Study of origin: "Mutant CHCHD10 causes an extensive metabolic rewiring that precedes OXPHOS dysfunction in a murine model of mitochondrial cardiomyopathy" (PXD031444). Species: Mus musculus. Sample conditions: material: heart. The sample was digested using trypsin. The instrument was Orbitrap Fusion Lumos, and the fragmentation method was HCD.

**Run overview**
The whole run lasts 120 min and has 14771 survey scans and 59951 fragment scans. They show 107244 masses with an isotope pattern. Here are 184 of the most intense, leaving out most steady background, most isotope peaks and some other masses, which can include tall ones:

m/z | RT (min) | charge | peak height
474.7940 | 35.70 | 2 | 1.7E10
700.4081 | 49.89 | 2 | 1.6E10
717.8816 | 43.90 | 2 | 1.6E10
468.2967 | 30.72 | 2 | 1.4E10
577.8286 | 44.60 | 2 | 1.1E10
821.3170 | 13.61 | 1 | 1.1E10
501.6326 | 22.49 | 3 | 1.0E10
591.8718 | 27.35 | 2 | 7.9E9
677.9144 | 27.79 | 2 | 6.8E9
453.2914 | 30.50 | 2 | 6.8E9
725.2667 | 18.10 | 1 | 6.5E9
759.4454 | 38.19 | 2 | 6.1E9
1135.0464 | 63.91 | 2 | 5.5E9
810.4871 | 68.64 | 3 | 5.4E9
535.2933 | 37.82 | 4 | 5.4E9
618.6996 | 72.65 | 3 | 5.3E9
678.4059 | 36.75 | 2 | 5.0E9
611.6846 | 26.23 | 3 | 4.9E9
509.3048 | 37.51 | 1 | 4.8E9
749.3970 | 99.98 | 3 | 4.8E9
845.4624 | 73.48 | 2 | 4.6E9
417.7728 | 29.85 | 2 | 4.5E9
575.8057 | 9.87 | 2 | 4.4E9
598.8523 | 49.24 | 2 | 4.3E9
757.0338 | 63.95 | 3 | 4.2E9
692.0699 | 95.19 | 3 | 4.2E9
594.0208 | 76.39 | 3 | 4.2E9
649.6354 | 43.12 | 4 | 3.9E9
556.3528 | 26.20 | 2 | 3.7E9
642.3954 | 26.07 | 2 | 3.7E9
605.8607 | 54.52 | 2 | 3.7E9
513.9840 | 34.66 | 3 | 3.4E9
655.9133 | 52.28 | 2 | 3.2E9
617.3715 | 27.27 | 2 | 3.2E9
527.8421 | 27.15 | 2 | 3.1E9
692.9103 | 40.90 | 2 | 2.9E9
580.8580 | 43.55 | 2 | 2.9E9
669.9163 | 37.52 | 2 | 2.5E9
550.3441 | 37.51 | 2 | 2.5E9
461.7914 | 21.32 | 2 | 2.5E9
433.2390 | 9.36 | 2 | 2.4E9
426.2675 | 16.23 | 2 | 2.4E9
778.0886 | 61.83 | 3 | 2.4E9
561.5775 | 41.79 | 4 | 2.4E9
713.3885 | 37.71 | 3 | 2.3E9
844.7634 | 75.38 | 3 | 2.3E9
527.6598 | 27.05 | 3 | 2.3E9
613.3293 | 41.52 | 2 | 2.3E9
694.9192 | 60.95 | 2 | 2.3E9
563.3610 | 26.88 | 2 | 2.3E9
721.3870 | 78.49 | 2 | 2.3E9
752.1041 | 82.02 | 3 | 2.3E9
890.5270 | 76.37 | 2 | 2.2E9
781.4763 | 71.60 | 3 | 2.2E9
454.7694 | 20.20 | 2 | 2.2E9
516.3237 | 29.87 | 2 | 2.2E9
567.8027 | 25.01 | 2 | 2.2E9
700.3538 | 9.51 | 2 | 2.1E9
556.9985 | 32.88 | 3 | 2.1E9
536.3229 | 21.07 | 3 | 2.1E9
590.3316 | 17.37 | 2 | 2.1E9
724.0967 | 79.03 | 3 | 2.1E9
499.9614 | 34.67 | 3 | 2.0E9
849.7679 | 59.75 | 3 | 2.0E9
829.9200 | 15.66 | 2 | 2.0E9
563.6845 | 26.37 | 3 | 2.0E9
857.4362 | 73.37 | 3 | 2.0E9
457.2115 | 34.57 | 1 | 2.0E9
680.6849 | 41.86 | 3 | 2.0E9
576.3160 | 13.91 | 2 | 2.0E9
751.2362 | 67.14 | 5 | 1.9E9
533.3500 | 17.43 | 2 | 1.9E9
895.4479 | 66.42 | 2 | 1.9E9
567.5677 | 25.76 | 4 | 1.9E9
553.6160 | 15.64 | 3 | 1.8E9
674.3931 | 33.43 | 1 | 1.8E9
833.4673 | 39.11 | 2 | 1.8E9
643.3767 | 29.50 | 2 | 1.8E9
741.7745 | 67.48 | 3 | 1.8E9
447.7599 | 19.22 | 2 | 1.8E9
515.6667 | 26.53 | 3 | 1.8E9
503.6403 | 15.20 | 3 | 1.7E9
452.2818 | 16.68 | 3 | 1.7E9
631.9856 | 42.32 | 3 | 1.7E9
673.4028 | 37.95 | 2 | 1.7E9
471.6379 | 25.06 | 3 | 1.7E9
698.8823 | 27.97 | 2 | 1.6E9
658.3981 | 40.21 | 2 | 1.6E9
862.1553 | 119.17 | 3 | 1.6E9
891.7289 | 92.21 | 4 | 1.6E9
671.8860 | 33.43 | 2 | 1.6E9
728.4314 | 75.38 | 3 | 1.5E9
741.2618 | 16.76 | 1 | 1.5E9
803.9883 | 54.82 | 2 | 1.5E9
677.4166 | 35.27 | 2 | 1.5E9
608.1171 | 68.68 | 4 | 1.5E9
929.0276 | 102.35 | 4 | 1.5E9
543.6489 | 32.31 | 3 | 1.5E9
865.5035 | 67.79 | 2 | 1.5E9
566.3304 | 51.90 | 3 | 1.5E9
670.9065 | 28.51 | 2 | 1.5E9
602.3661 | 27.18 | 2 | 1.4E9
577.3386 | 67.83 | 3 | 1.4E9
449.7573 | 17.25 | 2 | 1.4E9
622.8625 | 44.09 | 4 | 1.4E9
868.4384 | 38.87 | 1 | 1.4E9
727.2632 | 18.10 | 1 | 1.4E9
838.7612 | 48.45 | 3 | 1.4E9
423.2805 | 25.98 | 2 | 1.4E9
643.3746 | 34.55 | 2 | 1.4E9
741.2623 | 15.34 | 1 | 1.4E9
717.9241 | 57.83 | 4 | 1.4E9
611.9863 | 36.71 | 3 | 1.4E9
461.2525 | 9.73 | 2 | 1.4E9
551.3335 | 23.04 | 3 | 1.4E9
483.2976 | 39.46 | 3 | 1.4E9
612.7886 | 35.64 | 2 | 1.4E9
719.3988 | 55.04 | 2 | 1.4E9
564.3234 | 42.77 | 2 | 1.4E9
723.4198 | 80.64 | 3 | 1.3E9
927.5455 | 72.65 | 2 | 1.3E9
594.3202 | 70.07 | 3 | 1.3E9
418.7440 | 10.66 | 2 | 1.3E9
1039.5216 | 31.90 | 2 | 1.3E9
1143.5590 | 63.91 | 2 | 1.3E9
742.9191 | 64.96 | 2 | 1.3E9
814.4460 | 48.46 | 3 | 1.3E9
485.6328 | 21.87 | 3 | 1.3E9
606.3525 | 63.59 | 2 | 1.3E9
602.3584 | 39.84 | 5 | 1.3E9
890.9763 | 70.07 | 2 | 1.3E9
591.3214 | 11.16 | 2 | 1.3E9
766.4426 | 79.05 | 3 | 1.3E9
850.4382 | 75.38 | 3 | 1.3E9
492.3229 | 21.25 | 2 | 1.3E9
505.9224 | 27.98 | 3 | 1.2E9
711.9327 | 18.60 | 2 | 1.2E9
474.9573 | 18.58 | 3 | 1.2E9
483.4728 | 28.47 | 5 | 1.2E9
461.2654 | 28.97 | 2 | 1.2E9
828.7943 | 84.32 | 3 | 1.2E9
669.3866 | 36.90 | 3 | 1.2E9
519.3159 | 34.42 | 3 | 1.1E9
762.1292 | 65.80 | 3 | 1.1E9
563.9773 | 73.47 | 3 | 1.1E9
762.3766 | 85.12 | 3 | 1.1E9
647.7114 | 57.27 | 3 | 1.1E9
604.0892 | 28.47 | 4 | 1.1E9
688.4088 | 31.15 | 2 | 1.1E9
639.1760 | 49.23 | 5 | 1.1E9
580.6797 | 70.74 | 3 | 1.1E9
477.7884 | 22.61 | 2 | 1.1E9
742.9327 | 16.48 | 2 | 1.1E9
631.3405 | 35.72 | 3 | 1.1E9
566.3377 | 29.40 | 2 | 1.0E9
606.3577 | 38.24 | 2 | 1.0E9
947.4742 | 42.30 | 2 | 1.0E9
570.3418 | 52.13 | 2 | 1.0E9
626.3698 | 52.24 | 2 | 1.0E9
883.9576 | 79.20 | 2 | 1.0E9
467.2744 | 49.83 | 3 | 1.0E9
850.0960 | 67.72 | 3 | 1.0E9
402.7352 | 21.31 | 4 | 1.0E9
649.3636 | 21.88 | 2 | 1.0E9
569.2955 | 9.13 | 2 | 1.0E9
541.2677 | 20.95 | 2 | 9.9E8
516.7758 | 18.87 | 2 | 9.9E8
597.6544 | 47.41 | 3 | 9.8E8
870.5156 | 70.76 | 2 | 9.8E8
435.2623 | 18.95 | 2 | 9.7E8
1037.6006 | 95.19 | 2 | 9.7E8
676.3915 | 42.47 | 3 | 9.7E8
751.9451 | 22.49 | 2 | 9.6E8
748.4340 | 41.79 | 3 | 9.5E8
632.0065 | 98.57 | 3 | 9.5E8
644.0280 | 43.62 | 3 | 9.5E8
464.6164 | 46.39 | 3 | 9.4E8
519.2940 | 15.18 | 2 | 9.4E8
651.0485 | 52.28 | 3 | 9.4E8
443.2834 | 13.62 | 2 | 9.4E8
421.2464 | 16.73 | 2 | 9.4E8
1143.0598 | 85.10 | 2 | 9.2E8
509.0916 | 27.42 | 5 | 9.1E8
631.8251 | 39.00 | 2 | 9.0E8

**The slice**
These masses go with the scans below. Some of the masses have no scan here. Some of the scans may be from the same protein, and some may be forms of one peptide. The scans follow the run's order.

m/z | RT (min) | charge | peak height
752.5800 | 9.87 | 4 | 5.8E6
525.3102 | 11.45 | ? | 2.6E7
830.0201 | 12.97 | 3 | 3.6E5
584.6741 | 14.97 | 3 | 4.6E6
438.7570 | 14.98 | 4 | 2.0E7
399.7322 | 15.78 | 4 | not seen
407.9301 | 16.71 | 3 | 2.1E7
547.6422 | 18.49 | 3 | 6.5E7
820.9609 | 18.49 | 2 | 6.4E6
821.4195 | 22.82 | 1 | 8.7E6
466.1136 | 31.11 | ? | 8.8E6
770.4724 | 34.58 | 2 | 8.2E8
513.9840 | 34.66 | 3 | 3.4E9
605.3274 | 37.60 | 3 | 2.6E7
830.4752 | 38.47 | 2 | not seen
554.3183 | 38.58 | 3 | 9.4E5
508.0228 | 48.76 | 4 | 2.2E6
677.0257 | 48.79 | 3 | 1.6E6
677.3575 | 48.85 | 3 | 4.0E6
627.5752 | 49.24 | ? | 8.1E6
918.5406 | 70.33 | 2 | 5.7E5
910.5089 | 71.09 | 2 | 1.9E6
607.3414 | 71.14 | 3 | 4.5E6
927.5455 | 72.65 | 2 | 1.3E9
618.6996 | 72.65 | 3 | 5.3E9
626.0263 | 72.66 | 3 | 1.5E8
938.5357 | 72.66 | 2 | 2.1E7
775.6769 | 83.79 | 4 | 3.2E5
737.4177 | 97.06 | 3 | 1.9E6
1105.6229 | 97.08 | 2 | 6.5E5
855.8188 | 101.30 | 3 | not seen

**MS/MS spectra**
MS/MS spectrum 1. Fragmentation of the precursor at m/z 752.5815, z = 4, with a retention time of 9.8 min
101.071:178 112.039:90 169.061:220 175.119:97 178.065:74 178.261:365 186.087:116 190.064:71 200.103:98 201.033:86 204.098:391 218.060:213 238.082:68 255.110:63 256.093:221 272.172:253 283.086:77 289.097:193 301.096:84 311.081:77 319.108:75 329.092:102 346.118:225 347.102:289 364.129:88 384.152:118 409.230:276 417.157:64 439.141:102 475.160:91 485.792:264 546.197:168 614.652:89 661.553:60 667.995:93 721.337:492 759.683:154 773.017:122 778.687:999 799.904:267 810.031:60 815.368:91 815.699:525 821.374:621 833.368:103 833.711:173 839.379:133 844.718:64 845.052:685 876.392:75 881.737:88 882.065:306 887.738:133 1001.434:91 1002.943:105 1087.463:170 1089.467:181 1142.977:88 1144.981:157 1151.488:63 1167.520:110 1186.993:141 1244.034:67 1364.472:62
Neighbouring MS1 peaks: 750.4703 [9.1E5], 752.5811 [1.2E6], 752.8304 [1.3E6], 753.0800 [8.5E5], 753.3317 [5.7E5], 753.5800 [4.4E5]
Candidate: (+42.01)-SGC(+57.02)QAQGDC(+57.02)C(+57.02)SRPC(+57.02)GAQDK(+304.21)EHPR, probability 0.99
From: Methylthioribulose-1-phosphate dehydratase (Apip, Q9WVQ5)
Labelled peaks:
778.687	y_17^3
845.052	y_19^3
821.374	y_18^3
721.337	y_15^3
347.102	b_3
409.230	y_3
799.904	y_11^2
485.792	y_5^2
272.172	y_2
346.118	internal GC(+57.02)Q
169.061	b_2-H2O
218.060	internal GC(+57.02)
289.097	internal C(+57.02)Q
101.071	imm Q
546.197	b_5
759.683	y_16^3
887.738	y_20^3
186.087	internal QG
1167.520	y_17^2
329.092	b_3-H2O
200.103	internal QA
175.119	y_1
667.995	y_14^3
475.160	b_4
614.652	y_13^3
319.108	a_3
190.064	internal GC(+57.02)-CO
417.157	internal GC(+57.02)QA

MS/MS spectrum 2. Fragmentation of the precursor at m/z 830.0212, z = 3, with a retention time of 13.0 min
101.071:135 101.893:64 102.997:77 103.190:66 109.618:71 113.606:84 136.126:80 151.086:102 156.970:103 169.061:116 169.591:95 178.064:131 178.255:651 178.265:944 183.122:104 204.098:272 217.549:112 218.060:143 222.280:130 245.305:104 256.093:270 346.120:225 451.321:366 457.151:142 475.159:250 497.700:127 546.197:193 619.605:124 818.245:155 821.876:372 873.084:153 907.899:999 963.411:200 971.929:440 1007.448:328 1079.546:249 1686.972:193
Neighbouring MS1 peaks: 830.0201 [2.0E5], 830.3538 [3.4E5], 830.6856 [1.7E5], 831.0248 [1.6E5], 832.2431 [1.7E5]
Against scan 1, the neutral mass is about 519.26 Da lighter. Shared peaks include that scan's b_4 and b_5. Shifted by that mass, divided by the ion's charge: scan 1's y_17^2 to 907.899 (y_13^2 here).
Candidate: (+42.01)-SGC(+57.02)QAQGDC(+57.02)C(+57.02)SRPC(+57.02)GAQDK(+304.21), probability 0.90
From: Methylthioribulose-1-phosphate dehydratase (Apip, Q9WVQ5)
Labelled peaks:
907.899	y_13^2
971.929	y_14^2
821.876	y_11^2
451.321	y_1
1007.448	y_15^2
475.159	b_4
1079.546	y_7
346.120	internal GC(+57.02)Q
963.411	y_14-NH3^2
546.197	b_5
218.060	internal GC(+57.02)
457.151	b_4-H2O
101.071	imm Q
169.061	b_2-H2O

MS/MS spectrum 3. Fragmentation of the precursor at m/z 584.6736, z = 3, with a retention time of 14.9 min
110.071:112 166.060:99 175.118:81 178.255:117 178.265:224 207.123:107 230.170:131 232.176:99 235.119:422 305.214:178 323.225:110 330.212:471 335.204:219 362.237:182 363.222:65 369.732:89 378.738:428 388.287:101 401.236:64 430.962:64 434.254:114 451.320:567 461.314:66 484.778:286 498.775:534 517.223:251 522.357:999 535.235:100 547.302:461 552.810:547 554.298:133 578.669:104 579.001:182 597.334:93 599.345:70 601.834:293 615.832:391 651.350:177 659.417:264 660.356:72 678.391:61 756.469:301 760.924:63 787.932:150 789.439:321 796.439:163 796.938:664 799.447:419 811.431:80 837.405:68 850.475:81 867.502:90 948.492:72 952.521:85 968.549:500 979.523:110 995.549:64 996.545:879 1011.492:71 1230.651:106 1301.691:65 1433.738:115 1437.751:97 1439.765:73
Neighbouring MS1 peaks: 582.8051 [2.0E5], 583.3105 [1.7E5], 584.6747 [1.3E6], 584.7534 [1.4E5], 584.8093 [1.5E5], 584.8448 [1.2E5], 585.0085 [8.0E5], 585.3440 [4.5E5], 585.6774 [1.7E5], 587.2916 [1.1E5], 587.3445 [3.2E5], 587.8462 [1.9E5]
Candidate: (+304.21)-RAYATEPHAK(+304.21), probability 0.99
From: Troponin I, cardiac muscle (Tnni3, P48787)
Labelled peaks:
522.357	y_2
996.545	b_6
451.320	y_1
498.775	b_6^2
968.549	y_6-H2O
330.212	y_3^2
547.302	b_7^2
378.738	y_4^2
235.119	internal PH
615.832	b_8^2
756.469	y_4
601.834	y_8-H2O^2
484.778	y_6-H2O^2
659.417	y_3
579.001	prec-NH3^3
305.214	cleaved tag
651.350	b_9^2
434.254	b_5^2
110.071	imm H
979.523	b_6-NH3
207.123	internal PH-CO
1230.651	b_8
578.669	prec-H2O^3
867.502	b_5
850.475	b_5-NH3
461.314	b_1
1301.691	b_9
678.391	b_3-NH3

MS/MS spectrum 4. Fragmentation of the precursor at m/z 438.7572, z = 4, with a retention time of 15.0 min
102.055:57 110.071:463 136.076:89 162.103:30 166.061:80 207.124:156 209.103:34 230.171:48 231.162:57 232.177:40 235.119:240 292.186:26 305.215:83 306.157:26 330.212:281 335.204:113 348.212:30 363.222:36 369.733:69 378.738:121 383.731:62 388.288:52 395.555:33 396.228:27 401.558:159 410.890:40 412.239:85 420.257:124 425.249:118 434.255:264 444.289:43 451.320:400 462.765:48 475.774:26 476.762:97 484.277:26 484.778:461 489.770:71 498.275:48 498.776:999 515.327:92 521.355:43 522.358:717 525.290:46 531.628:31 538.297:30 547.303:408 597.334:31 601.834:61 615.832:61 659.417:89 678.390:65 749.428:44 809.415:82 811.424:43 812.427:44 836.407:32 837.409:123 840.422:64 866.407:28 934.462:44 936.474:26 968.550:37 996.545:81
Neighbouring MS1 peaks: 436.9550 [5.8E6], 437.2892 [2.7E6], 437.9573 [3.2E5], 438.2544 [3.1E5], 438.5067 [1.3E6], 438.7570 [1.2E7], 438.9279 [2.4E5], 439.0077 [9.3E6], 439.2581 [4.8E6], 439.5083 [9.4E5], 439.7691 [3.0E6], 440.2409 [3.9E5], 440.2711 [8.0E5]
Same neutral mass as scan 3, at another charge and at about the same time. Shared peaks include that scan's b_6^2, b_7^2, b_8^2, y_1, y_2, y_3, y_3^2 and y_4^2.
Candidate: (+304.21)-RAYATEPHAK(+304.21), probability 0.99
From: Troponin I, cardiac muscle (Tnni3, P48787)
Labelled peaks:
498.776	b_6^2
522.358	y_2
110.071	imm H
484.778	y_6-H2O^2
547.303	b_7^2
451.320	y_1
330.212	y_3^2
434.255	b_5^2
235.119	internal PH
207.124	internal PH-CO
378.738	y_4^2
425.249	b_5-H2O^2
515.327	b_2-NH3
136.076	imm Y
659.417	y_3
305.215	cleaved tag
996.545	b_6
489.770	b_6-H2O^2
678.390	b_3-NH3
383.731	b_4^2
615.832	b_8^2
601.834	y_8-H2O^2
102.055	imm E
231.162	b_1^2
749.428	b_4-NH3
410.890	b_8^3
968.550	y_6-H2O
209.103	internal HA
538.297	b_7-H2O^2
348.212	b_3^2
306.157	internal PHA

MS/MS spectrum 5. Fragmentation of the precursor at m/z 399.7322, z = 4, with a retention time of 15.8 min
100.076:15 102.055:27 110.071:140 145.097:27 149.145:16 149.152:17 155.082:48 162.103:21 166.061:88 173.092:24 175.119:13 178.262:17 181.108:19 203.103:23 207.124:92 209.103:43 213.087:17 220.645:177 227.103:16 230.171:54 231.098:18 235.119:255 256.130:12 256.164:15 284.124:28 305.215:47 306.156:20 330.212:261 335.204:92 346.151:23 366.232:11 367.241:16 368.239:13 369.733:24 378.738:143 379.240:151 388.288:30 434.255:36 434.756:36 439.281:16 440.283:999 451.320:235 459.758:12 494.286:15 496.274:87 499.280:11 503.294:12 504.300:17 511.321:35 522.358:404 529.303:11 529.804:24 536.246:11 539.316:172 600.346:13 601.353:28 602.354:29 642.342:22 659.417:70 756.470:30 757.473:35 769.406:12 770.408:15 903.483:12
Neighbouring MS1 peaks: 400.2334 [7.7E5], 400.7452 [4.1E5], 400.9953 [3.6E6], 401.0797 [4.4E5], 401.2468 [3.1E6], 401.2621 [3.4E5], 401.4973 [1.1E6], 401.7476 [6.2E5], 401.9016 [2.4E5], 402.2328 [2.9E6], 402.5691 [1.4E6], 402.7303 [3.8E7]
Relative to scan 3, the neutral mass is about 156.10 Da lighter. Recurring here: scan 3's y_1, y_2, y_3, y_3^2, y_4 and y_4^2.
Candidate: (+304.21)-AYATEPHAK(+304.21), probability 0.99
From: Troponin I, cardiac muscle (Tnni3, P48787)
Labelled peaks:
522.358	y_2
330.212	y_3^2
451.320	y_1
539.316	b_2
378.738	y_4^2
110.071	imm H
659.417	y_3
305.215	cleaved tag
434.756	y_5-H2O^2 isotope
434.255	y_5-H2O^2
511.321	a_2
756.470	y_4
102.055	imm E
306.156	internal PHA
529.303	y_7^2

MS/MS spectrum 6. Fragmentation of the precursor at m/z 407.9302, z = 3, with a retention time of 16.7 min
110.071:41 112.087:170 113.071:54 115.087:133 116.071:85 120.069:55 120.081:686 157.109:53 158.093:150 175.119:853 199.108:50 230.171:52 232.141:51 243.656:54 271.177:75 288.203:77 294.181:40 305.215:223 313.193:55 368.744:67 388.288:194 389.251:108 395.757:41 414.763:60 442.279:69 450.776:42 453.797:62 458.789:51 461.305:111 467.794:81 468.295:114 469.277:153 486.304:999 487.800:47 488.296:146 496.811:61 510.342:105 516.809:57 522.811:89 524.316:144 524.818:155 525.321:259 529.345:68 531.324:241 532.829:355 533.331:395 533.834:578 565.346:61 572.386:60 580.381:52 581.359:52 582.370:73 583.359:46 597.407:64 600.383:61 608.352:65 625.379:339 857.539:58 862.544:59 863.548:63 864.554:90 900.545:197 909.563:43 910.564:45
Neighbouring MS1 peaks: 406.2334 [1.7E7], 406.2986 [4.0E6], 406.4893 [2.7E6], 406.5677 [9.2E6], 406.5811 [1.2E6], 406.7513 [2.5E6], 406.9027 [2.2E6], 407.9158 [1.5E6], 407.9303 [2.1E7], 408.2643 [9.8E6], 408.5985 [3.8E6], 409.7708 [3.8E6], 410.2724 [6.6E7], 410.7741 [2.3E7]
Candidate: FK(+304.21)RPTLR, probability 0.98
From: Troponin I, cardiac muscle (Tnni3, P48787)
Labelled peaks:
486.304	y_4
175.119	y_1
120.081	imm F
625.379	y_5-NH3
305.215	cleaved tag
112.087	imm R-NH3
469.277	y_4-NH3
158.093	y_1-NH3
468.295	y_4-H2O
389.251	y_3
467.794	b_5^2
288.203	y_2
271.177	y_2-NH3
529.345	y_6-NH3^2
368.744	b_3^2
313.193	y_5-NH3^2
243.656	y_4^2
157.109	y_1-H2O
580.381	b_2
458.789	b_5-H2O^2
199.108	internal PT

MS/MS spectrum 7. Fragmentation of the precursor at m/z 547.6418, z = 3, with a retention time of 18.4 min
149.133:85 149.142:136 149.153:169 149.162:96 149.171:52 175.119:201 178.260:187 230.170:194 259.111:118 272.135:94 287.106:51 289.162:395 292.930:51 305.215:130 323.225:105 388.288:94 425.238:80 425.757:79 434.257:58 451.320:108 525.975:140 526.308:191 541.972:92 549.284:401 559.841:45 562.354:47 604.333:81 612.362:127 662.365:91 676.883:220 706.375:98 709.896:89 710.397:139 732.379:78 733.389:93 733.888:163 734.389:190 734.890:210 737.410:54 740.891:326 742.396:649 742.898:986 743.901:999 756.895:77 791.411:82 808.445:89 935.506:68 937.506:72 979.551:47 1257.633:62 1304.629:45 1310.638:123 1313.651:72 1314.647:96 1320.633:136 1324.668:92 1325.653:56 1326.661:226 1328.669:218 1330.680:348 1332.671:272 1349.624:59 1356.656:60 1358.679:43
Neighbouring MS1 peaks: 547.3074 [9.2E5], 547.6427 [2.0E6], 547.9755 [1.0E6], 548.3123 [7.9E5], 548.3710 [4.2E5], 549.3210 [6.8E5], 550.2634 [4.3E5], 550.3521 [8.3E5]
Candidate: (+304.21)-EDIEK(+304.21)ENR, probability 0.99
From: Troponin I, cardiac muscle (Tnni3, P48787)
Labelled peaks:
549.284	b_2
289.162	y_2
676.883	b_6^2
175.119	y_1
305.215	cleaved tag
612.362	b_5^2
272.135	y_2-NH3
541.972	prec-NH3^3
662.365	b_3
791.411	b_4
604.333	y_7^2
425.757	y_4^2
434.257	b_1
979.551	y_5

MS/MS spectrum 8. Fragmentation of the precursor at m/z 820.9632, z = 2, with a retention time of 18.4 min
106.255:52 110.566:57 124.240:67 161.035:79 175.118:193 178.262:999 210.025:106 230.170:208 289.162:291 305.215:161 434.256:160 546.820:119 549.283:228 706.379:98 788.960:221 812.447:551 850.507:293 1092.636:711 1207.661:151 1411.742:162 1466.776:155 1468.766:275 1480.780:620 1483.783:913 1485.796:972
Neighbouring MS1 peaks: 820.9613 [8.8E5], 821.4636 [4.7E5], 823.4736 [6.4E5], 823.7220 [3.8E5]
Same neutral mass as scan 7, at another charge and at about the same time. Shared peaks include scan 7's b_1, b_2, y_1 and y_2.
Candidate: (+304.21)-EDIEK(+304.21)ENR, probability 0.98
From: Troponin I, cardiac muscle (Tnni3, P48787)
Labelled peaks:
1092.636	y_6
812.447	prec-NH3^2
850.507	y_4
289.162	y_2
549.283	b_2
175.118	y_1
305.215	cleaved tag
434.256	b_1
1207.661	y_7
546.820	y_6^2

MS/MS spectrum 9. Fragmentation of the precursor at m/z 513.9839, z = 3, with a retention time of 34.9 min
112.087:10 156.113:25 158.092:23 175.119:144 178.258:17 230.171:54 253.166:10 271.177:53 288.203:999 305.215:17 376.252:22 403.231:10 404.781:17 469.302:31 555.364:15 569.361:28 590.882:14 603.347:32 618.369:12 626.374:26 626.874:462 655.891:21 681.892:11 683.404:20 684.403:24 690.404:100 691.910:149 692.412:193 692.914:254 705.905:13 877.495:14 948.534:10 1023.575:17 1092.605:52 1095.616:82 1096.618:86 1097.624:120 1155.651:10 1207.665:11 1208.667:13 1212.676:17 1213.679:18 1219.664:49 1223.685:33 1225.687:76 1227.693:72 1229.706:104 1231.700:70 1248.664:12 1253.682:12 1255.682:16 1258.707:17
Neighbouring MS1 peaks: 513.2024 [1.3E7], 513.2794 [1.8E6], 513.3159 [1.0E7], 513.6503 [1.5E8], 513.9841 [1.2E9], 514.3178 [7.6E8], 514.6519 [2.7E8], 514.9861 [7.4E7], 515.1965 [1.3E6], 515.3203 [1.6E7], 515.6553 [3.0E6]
Candidate: (+304.21)-AK(+304.21)ESLDLR, probability 0.99
From: Troponin I, cardiac muscle (Tnni3, P48787)
Labelled peaks:
288.203	y_2
626.874	b_6^2
175.119	y_1
271.177	y_2-NH3
603.347	y_5
469.302	b_3^2
569.361	b_5^2
158.092	y_1-NH3
376.252	b_1
305.215	cleaved tag
404.781	b_2^2
112.087	imm R-NH3
403.231	y_3

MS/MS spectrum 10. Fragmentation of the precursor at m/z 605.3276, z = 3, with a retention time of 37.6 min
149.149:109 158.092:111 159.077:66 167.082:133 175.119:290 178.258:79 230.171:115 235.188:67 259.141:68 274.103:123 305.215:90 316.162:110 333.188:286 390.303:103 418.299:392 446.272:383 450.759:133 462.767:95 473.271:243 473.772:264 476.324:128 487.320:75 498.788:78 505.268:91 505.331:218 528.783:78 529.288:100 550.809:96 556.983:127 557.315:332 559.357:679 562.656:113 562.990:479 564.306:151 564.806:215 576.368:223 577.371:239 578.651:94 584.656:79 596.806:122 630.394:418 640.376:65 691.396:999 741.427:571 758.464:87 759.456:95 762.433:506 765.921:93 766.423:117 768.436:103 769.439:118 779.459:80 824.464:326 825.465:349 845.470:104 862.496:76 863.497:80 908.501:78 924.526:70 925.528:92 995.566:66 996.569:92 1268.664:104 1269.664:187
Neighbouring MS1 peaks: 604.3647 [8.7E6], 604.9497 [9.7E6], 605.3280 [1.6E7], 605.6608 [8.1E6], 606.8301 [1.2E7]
Candidate: (+304.21)-ISADAM(+15.99)M(+15.99)QALLGTR, probability 0.90
From: Troponin I, cardiac muscle (Tnni3, P48787)
Labelled peaks:
691.396	b_4
559.357	y_5
741.427	y_7-NH3
762.433	b_5
630.394	y_6
418.299	b_1
446.272	y_4
175.119	y_1
333.188	y_3
576.368	b_3
505.331	b_2
274.103	internal SAD
158.092	y_1-NH3
316.162	y_3-NH3
845.470	b_6-CH4SO
390.303	a_1
305.215	cleaved tag
487.320	b_2-H2O
259.141	y_2-NH3
159.077	internal SA

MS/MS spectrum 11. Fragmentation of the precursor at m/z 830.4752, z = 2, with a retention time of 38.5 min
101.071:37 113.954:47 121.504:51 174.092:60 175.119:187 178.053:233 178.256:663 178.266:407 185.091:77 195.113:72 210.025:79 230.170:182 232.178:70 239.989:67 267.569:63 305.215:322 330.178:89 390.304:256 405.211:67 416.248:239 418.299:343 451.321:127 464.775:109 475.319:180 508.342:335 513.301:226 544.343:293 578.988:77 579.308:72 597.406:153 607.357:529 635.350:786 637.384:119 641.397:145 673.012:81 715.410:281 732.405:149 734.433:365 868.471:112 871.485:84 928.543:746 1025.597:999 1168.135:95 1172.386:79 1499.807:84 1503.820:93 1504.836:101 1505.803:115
Candidate: (+304.21)-LGC(+57.02)PPPPEGK(+304.21), probability 0.99
From: Histidine-rich glycoprotein (Hrg, Q9ESB3)
Labelled peaks:
1025.597	y_7
635.350	b_3
928.543	y_6
607.357	a_3
734.433	y_4
418.299	b_1
508.342	y_2
305.215	cleaved tag
390.304	a_1
416.248	y_5^2
513.301	y_7^2
475.319	b_2
732.405	b_4
451.321	y_1
637.384	y_3
464.775	y_6^2
195.113	internal PP

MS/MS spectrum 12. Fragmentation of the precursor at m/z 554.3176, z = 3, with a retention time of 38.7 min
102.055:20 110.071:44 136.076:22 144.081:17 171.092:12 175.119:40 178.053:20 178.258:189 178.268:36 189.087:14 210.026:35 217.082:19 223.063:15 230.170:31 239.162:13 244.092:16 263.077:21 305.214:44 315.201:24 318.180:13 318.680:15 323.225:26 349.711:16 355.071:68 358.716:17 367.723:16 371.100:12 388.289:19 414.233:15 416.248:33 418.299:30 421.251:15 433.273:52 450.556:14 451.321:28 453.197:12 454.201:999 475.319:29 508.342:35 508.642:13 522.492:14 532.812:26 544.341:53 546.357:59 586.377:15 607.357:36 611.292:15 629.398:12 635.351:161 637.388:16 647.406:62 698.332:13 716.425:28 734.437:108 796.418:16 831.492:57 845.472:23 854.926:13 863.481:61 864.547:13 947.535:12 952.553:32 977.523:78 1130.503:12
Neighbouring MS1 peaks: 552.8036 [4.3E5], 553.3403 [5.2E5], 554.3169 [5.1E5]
Candidate: (+304.21)-LGC(+57.02)PPPPEGK(+304.21) as its M+1 isotope, probability 0.99
From: Histidine-rich glycoprotein (Hrg, Q9ESB3)
Labelled peaks:
635.351	b_3
734.437	y_4
831.492	y_5
305.214	cleaved tag
607.357	a_3
508.342	y_2
416.248	y_5^2
418.299	b_1
475.319	b_2
716.425	y_4-H2O
451.321	y_1
102.055	imm E
358.716	y_4-H2O^2
637.388	y_3
367.723	y_4^2

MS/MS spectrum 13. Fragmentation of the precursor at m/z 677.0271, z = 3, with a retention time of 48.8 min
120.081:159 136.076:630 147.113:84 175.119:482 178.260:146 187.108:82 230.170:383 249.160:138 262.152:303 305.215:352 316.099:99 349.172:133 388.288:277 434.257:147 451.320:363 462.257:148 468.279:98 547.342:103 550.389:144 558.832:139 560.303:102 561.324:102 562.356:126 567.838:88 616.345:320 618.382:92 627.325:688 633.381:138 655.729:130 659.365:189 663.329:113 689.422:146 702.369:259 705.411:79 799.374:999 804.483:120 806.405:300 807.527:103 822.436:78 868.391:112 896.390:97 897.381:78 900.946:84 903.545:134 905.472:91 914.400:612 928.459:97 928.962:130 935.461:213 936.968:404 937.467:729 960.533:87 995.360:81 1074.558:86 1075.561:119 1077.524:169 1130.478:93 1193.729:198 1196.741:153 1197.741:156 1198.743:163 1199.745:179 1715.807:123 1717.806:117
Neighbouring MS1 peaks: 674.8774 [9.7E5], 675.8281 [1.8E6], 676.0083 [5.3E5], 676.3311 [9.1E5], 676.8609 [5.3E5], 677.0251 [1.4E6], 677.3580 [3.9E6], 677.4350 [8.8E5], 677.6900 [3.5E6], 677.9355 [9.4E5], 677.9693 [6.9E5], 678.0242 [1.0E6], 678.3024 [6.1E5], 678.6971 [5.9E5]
Candidate: (+304.21)-YK(+304.21)TDNGDFASFR, probability 0.90
From: Histidine-rich glycoprotein (Hrg, Q9ESB3)
Labelled peaks:
799.374	y_7
627.325	y_5
136.076	imm Y
175.119	y_1
305.215	cleaved tag
120.081	imm F
558.832	b_4^2
468.279	b_1
896.390	y_8-NH3
Further peaks fit a co-eluting peptide: (+304.21)-EIASVVK(+304.21)/2 at m/z 677.43, with y_1 451.320, b_2 547.342, y_2 550.389, b_3 618.382, b_4 705.411, b_5 804.483, y_5 807.527, b_6 903.545

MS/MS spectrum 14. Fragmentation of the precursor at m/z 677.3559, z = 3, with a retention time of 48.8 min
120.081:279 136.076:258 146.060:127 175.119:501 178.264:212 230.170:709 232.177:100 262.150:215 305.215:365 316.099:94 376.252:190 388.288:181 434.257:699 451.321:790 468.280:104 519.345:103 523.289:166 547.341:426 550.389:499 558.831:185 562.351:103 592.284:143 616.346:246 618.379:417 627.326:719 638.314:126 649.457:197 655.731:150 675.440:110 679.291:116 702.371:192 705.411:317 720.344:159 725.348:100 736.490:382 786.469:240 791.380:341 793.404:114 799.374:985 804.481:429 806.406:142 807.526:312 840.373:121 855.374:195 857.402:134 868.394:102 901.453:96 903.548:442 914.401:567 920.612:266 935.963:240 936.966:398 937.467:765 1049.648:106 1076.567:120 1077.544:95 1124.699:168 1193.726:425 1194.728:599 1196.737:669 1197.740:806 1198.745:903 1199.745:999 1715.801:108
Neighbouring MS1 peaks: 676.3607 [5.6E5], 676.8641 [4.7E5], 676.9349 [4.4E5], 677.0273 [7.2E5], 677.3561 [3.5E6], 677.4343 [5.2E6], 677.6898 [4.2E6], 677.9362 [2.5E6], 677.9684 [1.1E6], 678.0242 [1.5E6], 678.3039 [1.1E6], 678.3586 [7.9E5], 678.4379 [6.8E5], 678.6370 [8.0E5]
Compared with scan 13, the neutral mass is about 0.99 Da heavier. Recurring here: that scan's b_1, b_4^2, y_1, y_5 and y_7.
Candidate: (+304.21)-YK(+304.21)TDN(+0.98)GDFASFR, probability 0.70
From: Histidine-rich glycoprotein (Hrg, Q9ESB3), if the peptide is right
Labelled peaks:
799.374	y_7
627.326	y_5
914.401	y_8
175.119	y_1
305.215	cleaved tag
120.081	imm F
136.076	imm Y
616.346	b_5^2
702.371	b_7^2
558.831	b_4^2
468.280	b_1

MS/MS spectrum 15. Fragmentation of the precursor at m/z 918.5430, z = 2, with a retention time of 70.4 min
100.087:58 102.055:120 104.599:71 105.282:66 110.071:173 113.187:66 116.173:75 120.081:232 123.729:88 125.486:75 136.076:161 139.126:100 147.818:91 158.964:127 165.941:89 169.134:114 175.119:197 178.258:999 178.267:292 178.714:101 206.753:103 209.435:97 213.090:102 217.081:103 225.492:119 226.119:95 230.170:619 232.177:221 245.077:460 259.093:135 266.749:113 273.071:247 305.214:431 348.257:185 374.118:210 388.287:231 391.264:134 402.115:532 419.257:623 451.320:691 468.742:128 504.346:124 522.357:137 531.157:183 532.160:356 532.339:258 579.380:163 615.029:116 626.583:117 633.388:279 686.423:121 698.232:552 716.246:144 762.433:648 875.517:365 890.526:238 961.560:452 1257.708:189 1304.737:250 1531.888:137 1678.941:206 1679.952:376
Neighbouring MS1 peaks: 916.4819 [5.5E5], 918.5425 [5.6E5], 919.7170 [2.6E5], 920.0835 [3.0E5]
Candidate: (+304.21)-NITEIAD(-18.01)LTQK(+304.21), probability 0.45 or (+304.21)-NITEIADLT(-18.01)QK(+304.21), probability 0.40
The doubt is over which residue is modified.
From: Troponin I, cardiac muscle (Tnni3, P48787)
Labelled peaks for the first candidate:
451.320	y_1
762.433	b_4
419.257	b_1
961.560	y_6
305.214	cleaved tag
875.517	b_5
633.388	b_3
532.339	b_2
1304.737	y_9
890.526	y_5
1257.708	b_9
579.380	y_2
391.264	a_1
504.346	a_2
102.055	imm E

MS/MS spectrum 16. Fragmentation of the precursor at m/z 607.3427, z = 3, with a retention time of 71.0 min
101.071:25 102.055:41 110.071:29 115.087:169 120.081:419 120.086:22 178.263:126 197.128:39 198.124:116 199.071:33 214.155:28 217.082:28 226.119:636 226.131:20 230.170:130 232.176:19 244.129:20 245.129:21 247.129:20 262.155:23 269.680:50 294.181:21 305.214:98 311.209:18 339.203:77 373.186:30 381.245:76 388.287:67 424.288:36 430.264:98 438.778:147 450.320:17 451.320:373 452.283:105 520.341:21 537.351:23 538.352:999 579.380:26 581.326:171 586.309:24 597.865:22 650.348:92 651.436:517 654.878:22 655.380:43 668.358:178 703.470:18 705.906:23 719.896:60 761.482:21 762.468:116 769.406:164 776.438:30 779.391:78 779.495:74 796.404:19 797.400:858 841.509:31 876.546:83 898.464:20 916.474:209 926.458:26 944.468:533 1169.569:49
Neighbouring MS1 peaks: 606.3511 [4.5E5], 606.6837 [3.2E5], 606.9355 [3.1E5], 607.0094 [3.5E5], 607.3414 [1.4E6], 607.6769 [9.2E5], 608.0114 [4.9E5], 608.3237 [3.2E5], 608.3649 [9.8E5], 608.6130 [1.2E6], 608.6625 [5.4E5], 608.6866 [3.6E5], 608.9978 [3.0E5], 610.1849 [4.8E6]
Candidate: (+304.21)-FESEFPQISK(+304.21), probability 0.99
From: Histidine-rich glycoprotein (Hrg, Q9ESB3)
Labelled peaks:
538.352	y_2
797.400	b_4
226.119	internal PQ
944.468	b_5
651.436	y_3
120.081	imm F
451.320	y_1
916.474	a_5
668.358	b_3
581.326	b_2
769.406	a_4
438.778	y_5^2
762.468	y_4-NH3
198.124	internal PQ-CO
452.283	b_1
430.264	y_5-NH3^2
305.214	cleaved tag
650.348	b_3-H2O
876.546	y_5
779.391	b_4-H2O
339.203	internal PQI
381.245	y_4-H2O^2
779.495	y_4
269.680	y_2^2
1169.569	b_7
102.055	imm E
424.288	a_1
199.071	internal ES-H2O
373.186	internal FPQ
217.082	internal ES
926.458	b_5-H2O
101.071	imm Q
761.482	y_4-H2O
520.341	y_2-H2O
245.129	internal FP

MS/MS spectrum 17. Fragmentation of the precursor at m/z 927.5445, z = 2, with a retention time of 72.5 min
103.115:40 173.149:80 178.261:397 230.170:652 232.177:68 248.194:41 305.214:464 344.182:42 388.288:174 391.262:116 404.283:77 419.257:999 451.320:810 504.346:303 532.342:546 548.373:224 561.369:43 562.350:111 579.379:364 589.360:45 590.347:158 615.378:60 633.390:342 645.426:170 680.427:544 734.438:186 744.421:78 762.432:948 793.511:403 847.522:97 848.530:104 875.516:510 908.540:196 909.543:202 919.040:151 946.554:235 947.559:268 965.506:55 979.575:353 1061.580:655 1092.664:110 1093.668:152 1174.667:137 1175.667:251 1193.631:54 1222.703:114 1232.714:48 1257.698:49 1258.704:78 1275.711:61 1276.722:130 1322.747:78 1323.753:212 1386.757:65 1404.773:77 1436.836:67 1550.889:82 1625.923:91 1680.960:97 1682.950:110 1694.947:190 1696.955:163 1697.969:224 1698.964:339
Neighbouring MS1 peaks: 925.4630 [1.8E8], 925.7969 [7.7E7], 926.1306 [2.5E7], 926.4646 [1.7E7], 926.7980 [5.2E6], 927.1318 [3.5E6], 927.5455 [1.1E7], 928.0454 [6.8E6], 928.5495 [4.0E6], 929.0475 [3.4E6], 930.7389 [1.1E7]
Candidate: (+304.21)-NITEIADLTQK(+304.21), probability 0.99
From: Troponin I, cardiac muscle (Tnni3, P48787)
Labelled peaks:
419.257	b_1
762.432	b_4
451.320	y_1
1061.580	b_7
532.342	b_2
680.427	y_3
875.516	b_5
305.214	cleaved tag
793.511	y_4
579.379	y_2
979.575	y_6
633.390	b_3
504.346	a_2
947.559	b_6 isotope
946.554	b_6
909.543	y_5 isotope
908.540	y_5
734.438	a_4
919.040	prec-NH3^2
1174.667	b_8
391.262	a_1
562.350	y_2-NH3
1092.664	y_7
848.530	a_5 isotope
847.522	a_5
1322.747	y_9
744.421	b_4-H2O
1386.757	b_10-NH3
1275.711	b_9
615.378	b_3-H2O
1257.698	b_9-H2O
561.369	y_2-H2O
344.182	internal ITE

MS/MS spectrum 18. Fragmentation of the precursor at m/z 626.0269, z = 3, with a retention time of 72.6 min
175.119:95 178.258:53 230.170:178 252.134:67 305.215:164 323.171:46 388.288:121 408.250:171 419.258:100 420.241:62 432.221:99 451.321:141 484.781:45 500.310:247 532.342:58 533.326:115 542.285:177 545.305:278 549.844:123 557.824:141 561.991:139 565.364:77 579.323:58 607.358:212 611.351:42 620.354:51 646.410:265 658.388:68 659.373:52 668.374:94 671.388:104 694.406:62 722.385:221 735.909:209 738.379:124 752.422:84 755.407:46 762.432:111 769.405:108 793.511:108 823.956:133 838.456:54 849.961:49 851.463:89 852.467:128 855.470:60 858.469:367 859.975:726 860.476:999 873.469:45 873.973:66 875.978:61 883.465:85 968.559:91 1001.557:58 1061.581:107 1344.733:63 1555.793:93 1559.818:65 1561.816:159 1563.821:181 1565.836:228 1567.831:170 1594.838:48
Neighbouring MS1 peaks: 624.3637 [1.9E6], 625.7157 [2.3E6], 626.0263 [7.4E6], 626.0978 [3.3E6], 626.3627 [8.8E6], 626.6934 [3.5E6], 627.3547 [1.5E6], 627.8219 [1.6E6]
Candidate: (+304.21)-NITEIADLTQK(+304.21), carrying a sodium ion in place of a proton (+21.982 Da) at an undetermined site, probability 0.40
From: Troponin I, cardiac muscle (Tnni3, P48787), if the peptide is right
Labelled peaks:
305.215	cleaved tag
557.824	y_7^2
451.321	y_1
762.432	b_4
793.511	y_4
419.258	b_1
1344.733	y_9
1001.557	y_6
532.342	b_2
620.354	prec-NH3^3

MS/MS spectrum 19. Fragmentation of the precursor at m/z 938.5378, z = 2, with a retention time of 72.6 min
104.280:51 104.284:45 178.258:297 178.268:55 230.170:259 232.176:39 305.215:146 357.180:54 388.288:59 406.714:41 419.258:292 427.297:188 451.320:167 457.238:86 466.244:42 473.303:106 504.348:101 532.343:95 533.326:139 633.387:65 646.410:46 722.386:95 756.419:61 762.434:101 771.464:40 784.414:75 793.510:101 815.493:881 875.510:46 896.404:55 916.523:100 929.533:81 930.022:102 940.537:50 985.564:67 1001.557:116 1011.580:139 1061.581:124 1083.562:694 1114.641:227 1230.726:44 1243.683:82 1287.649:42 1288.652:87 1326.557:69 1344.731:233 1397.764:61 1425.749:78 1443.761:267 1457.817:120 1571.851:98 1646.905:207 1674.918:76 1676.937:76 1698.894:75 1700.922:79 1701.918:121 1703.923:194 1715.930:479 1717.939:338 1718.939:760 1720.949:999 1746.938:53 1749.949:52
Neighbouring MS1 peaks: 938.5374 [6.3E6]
Compared with scan 17, the neutral mass is about 21.99 Da heavier. Shared peaks include that scan's b_1, b_2, b_3, b_4, b_5, y_1 and y_4. Shifted by that mass: scan 17's b_7 to 1083.562, y_6 to 1001.557, y_7 to 1114.641, y_9 to 1344.731.
Candidate: (+304.21)-NITEIADLTQK(+304.21) and a sodium ion in place of a proton (+21.982 Da), position not fixed by the fragments, probability 0.90
From: Troponin I, cardiac muscle (Tnni3, P48787)
Labelled peaks:
1083.562	b_7
419.258	b_1
1344.731	y_9
1114.641	y_7
451.320	y_1
305.215	cleaved tag
1457.817	y_10
1001.557	y_6
930.022	prec-NH3^2
762.434	b_4
504.348	a_2
793.510	y_4
532.343	b_2
1243.683	y_8
929.533	prec-H2O^2
1425.749	b_10
633.387	b_3
1397.764	a_10
875.510	b_5

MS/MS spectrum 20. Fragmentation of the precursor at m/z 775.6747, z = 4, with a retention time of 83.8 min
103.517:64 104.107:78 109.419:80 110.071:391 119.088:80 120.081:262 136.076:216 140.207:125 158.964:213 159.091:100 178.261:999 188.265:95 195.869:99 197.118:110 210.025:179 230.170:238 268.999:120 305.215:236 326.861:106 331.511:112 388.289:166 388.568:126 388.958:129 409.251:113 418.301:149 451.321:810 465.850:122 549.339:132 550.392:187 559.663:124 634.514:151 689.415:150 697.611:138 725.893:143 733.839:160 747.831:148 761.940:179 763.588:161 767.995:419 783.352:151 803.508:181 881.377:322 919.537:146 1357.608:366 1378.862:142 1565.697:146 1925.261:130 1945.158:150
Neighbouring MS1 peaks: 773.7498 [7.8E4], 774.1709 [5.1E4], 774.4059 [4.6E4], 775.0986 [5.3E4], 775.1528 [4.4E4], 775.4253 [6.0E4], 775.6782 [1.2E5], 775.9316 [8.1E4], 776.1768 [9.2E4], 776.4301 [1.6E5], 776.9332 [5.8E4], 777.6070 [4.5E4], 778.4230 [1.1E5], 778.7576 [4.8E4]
Candidate: FERDAFDTLFDHAPDK(+304.21)LNLVK(+304.21), probability 0.90
From: Beta-parvin (Parvb, Q9ES46)
Labelled peaks:
451.321	y_1
767.995	y_8^2
110.071	imm H
1357.608	b_11
881.377	b_7
120.081	imm F
305.215	cleaved tag
550.392	y_2
803.508	y_9^2
783.352	b_13^2
747.831	b_12^2
1565.697	b_13

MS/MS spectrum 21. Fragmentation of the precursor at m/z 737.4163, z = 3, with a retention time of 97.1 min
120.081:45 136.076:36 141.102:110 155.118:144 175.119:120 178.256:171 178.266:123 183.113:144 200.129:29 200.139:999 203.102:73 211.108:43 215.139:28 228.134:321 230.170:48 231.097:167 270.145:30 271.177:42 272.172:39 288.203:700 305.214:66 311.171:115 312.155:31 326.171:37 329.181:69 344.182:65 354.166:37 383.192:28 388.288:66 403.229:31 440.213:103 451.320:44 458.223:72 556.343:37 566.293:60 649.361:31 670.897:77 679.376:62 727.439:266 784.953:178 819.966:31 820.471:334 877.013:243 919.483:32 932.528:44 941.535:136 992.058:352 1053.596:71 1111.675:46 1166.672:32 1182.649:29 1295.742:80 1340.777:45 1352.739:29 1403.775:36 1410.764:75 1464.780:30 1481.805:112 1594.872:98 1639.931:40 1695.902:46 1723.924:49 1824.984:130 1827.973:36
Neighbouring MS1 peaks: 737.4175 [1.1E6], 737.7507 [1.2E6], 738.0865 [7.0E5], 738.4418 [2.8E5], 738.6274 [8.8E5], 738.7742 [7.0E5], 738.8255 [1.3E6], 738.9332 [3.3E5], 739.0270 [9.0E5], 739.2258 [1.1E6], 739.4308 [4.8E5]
Candidate: NITEIADLTQK(+304.21)IYDLR, probability 0.99
From: Troponin I, cardiac muscle (Tnni3, P48787)
Labelled peaks:
200.139	a_2
288.203	y_2
992.058	y_14^2
820.471	y_11^2
228.134	b_2
727.439	y_9^2
877.013	y_12^2
784.953	y_10^2
231.097	internal TE
941.535	y_13^2
175.119	y_1
311.171	b_3-H2O
440.213	b_4-H2O
670.897	y_8^2
203.102	internal TE-CO
458.223	b_4
329.181	b_3
305.214	cleaved tag
344.182	internal ITE
679.376	y_5
566.293	y_4
1111.675	y_6
1340.777	y_8
932.528	y_13-H2O^2
211.108	b_2-NH3
271.177	y_2-NH3
1639.931	y_11
556.343	y_6^2
326.171	internal ITE-H2O
136.076	imm Y
403.229	y_3
312.155	b_3-NH3
215.139	internal IT

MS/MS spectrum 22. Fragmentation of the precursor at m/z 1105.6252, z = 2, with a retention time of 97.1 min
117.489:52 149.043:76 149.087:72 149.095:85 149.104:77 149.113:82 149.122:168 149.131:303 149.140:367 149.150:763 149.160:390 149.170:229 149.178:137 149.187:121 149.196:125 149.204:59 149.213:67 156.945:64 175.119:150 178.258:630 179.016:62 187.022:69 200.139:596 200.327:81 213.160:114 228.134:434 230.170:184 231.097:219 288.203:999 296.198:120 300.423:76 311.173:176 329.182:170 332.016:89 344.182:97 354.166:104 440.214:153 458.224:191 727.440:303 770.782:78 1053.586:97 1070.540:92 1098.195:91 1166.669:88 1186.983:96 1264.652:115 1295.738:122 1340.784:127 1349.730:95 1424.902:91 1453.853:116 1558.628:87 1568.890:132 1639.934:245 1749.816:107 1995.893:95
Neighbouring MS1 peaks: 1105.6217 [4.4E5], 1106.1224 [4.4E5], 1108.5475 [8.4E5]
The same neutral mass as scan 21, at another charge and at about the same time. Shared peaks include scan 21's b_2, b_3, b_4, y_1, y_2, y_8, y_9^2 and y_11.
Candidate: NITEIADLTQK(+304.21)IYDLR, probability 0.99
From: Troponin I, cardiac muscle (Tnni3, P48787)
Labelled peaks:
288.203	y_2
200.139	a_2
228.134	b_2
727.440	y_9^2
1639.934	y_11
458.224	b_4
311.173	b_3-H2O
329.182	b_3
440.214	b_4-H2O
175.119	y_1
1568.890	y_10
1340.784	y_8
344.182	internal ITE

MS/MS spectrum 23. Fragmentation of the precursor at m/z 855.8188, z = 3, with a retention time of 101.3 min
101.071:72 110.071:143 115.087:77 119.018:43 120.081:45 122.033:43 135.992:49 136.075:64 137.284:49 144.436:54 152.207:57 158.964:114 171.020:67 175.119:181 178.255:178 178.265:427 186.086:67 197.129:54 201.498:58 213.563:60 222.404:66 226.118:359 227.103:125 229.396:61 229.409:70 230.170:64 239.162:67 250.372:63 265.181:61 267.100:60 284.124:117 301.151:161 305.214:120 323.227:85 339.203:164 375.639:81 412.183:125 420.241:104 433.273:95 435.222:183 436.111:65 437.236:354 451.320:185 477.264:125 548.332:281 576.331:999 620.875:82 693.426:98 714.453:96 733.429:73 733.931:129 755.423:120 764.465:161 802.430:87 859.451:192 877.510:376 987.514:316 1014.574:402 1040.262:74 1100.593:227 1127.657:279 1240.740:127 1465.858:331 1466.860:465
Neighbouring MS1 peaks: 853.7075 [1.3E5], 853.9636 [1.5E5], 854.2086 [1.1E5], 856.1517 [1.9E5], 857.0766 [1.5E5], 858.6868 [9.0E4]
Candidate: (+304.21)-DGVPEGQLPQILHYELLAIR, probability 0.99
From: Protein argonaute-1 (Ago1, Q8CJG1)
Labelled peaks:
576.331	b_3
1466.860	y_12 isotope
1014.574	y_8
877.510	y_7
226.118	internal PQ
1465.858	y_12
987.514	b_7
548.332	a_3
1127.657	y_9
1100.593	b_8
859.451	b_6
175.119	y_1
339.203	internal QLP
110.071	imm H
733.931	y_12^2 isotope
1240.740	y_10
227.103	internal PE
477.264	b_2
412.183	internal PEGQ
305.214	cleaved tag
284.124	internal PEG
420.241	b_1
714.453	y_6
802.430	b_5
620.875	y_10^2
733.429	y_12^2
101.071	imm Q
186.086	internal GQ
136.075	imm Y
197.129	internal VP

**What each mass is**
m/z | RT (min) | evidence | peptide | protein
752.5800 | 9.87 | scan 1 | (+42.01)-SGC(+57.02)QAQGDC(+57.02)C(+57.02)SRPC(+57.02)GAQDK(+304.21)EHPR | Apip
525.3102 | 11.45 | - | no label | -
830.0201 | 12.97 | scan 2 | (+42.01)-SGC(+57.02)QAQGDC(+57.02)C(+57.02)SRPC(+57.02)GAQDK(+304.21) | Apip
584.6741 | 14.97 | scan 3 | (+304.21)-RAYATEPHAK(+304.21) | Tnni3
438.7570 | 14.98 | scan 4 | (+304.21)-RAYATEPHAK(+304.21) | Tnni3
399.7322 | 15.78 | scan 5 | (+304.21)-AYATEPHAK(+304.21) | Tnni3
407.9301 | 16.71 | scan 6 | FK(+304.21)RPTLR | Tnni3
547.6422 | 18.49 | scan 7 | (+304.21)-EDIEK(+304.21)ENR | Tnni3
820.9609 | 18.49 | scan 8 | (+304.21)-EDIEK(+304.21)ENR | Tnni3
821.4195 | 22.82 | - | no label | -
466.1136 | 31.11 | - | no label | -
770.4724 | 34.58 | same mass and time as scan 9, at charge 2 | (+304.21)-AK(+304.21)ESLDLR | Tnni3
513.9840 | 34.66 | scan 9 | (+304.21)-AK(+304.21)ESLDLR | Tnni3
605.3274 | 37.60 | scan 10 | (+304.21)-ISADAM(+15.99)M(+15.99)QALLGTR | Tnni3
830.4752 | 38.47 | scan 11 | (+304.21)-LGC(+57.02)PPPPEGK(+304.21) | Hrg
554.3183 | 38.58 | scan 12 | (+304.21)-LGC(+57.02)PPPPEGK(+304.21) as its M+1 isotope | Hrg
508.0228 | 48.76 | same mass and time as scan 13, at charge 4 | (+304.21)-YK(+304.21)TDNGDFASFR | Hrg
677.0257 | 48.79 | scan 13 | (+304.21)-YK(+304.21)TDNGDFASFR | Hrg
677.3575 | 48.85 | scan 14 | (+304.21)-YK(+304.21)TDN(+0.98)GDFASFR (uncertain) | Hrg, if the peptide is right
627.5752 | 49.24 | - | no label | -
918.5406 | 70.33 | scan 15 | (+304.21)-NITEIAD(-18.01)LTQK(+304.21) (site uncertain) | Tnni3
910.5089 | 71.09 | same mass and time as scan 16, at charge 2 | (+304.21)-FESEFPQISK(+304.21) | Hrg
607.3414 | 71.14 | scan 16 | (+304.21)-FESEFPQISK(+304.21) | Hrg
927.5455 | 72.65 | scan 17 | (+304.21)-NITEIADLTQK(+304.21) | Tnni3
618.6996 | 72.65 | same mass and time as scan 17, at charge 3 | (+304.21)-NITEIADLTQK(+304.21) | Tnni3
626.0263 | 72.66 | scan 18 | (+304.21)-NITEIADLTQK(+304.21) with a sodium ion in place of a proton (+21.982 Da) (unlocalised) (only a guess) | Tnni3, if the peptide is right
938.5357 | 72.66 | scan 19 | (+304.21)-NITEIADLTQK(+304.21) with a sodium ion in place of a proton (+21.982 Da); the site is not settled | Tnni3
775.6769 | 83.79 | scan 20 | FERDAFDTLFDHAPDK(+304.21)LNLVK(+304.21) | Parvb
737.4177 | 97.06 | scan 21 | NITEIADLTQK(+304.21)IYDLR | Tnni3
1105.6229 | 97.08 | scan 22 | NITEIADLTQK(+304.21)IYDLR | Tnni3
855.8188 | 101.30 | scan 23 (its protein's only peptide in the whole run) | (+304.21)-DGVPEGQLPQILHYELLAIR | Ago1 (rests on one peptide)

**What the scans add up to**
- Scans 1 and 2: 2 peptides of Methylthioribulose-1-phosphate dehydratase (Apip, Q9WVQ5). These scans cover residues 2-24 of its 241 residues.
- Scans 3, 4, 5, 6, 7, 8, 9, 10, 15, 17, 19, 21 and 22: 8 peptides of Troponin I, cardiac muscle (Tnni3, P48787). These scans cover residues 28-37, 122-137, 140-146, 150-171 and 180-187 of its 211 residues. Scan 18 may belong here too.
- Scans 11, 12, 13 and 16: 3 peptides of Histidine-rich glycoprotein (Hrg, Q9ESB3). These scans cover residues 163-174, 286-295 and 508-517 of its 525 residues. Scan 14 may belong here too.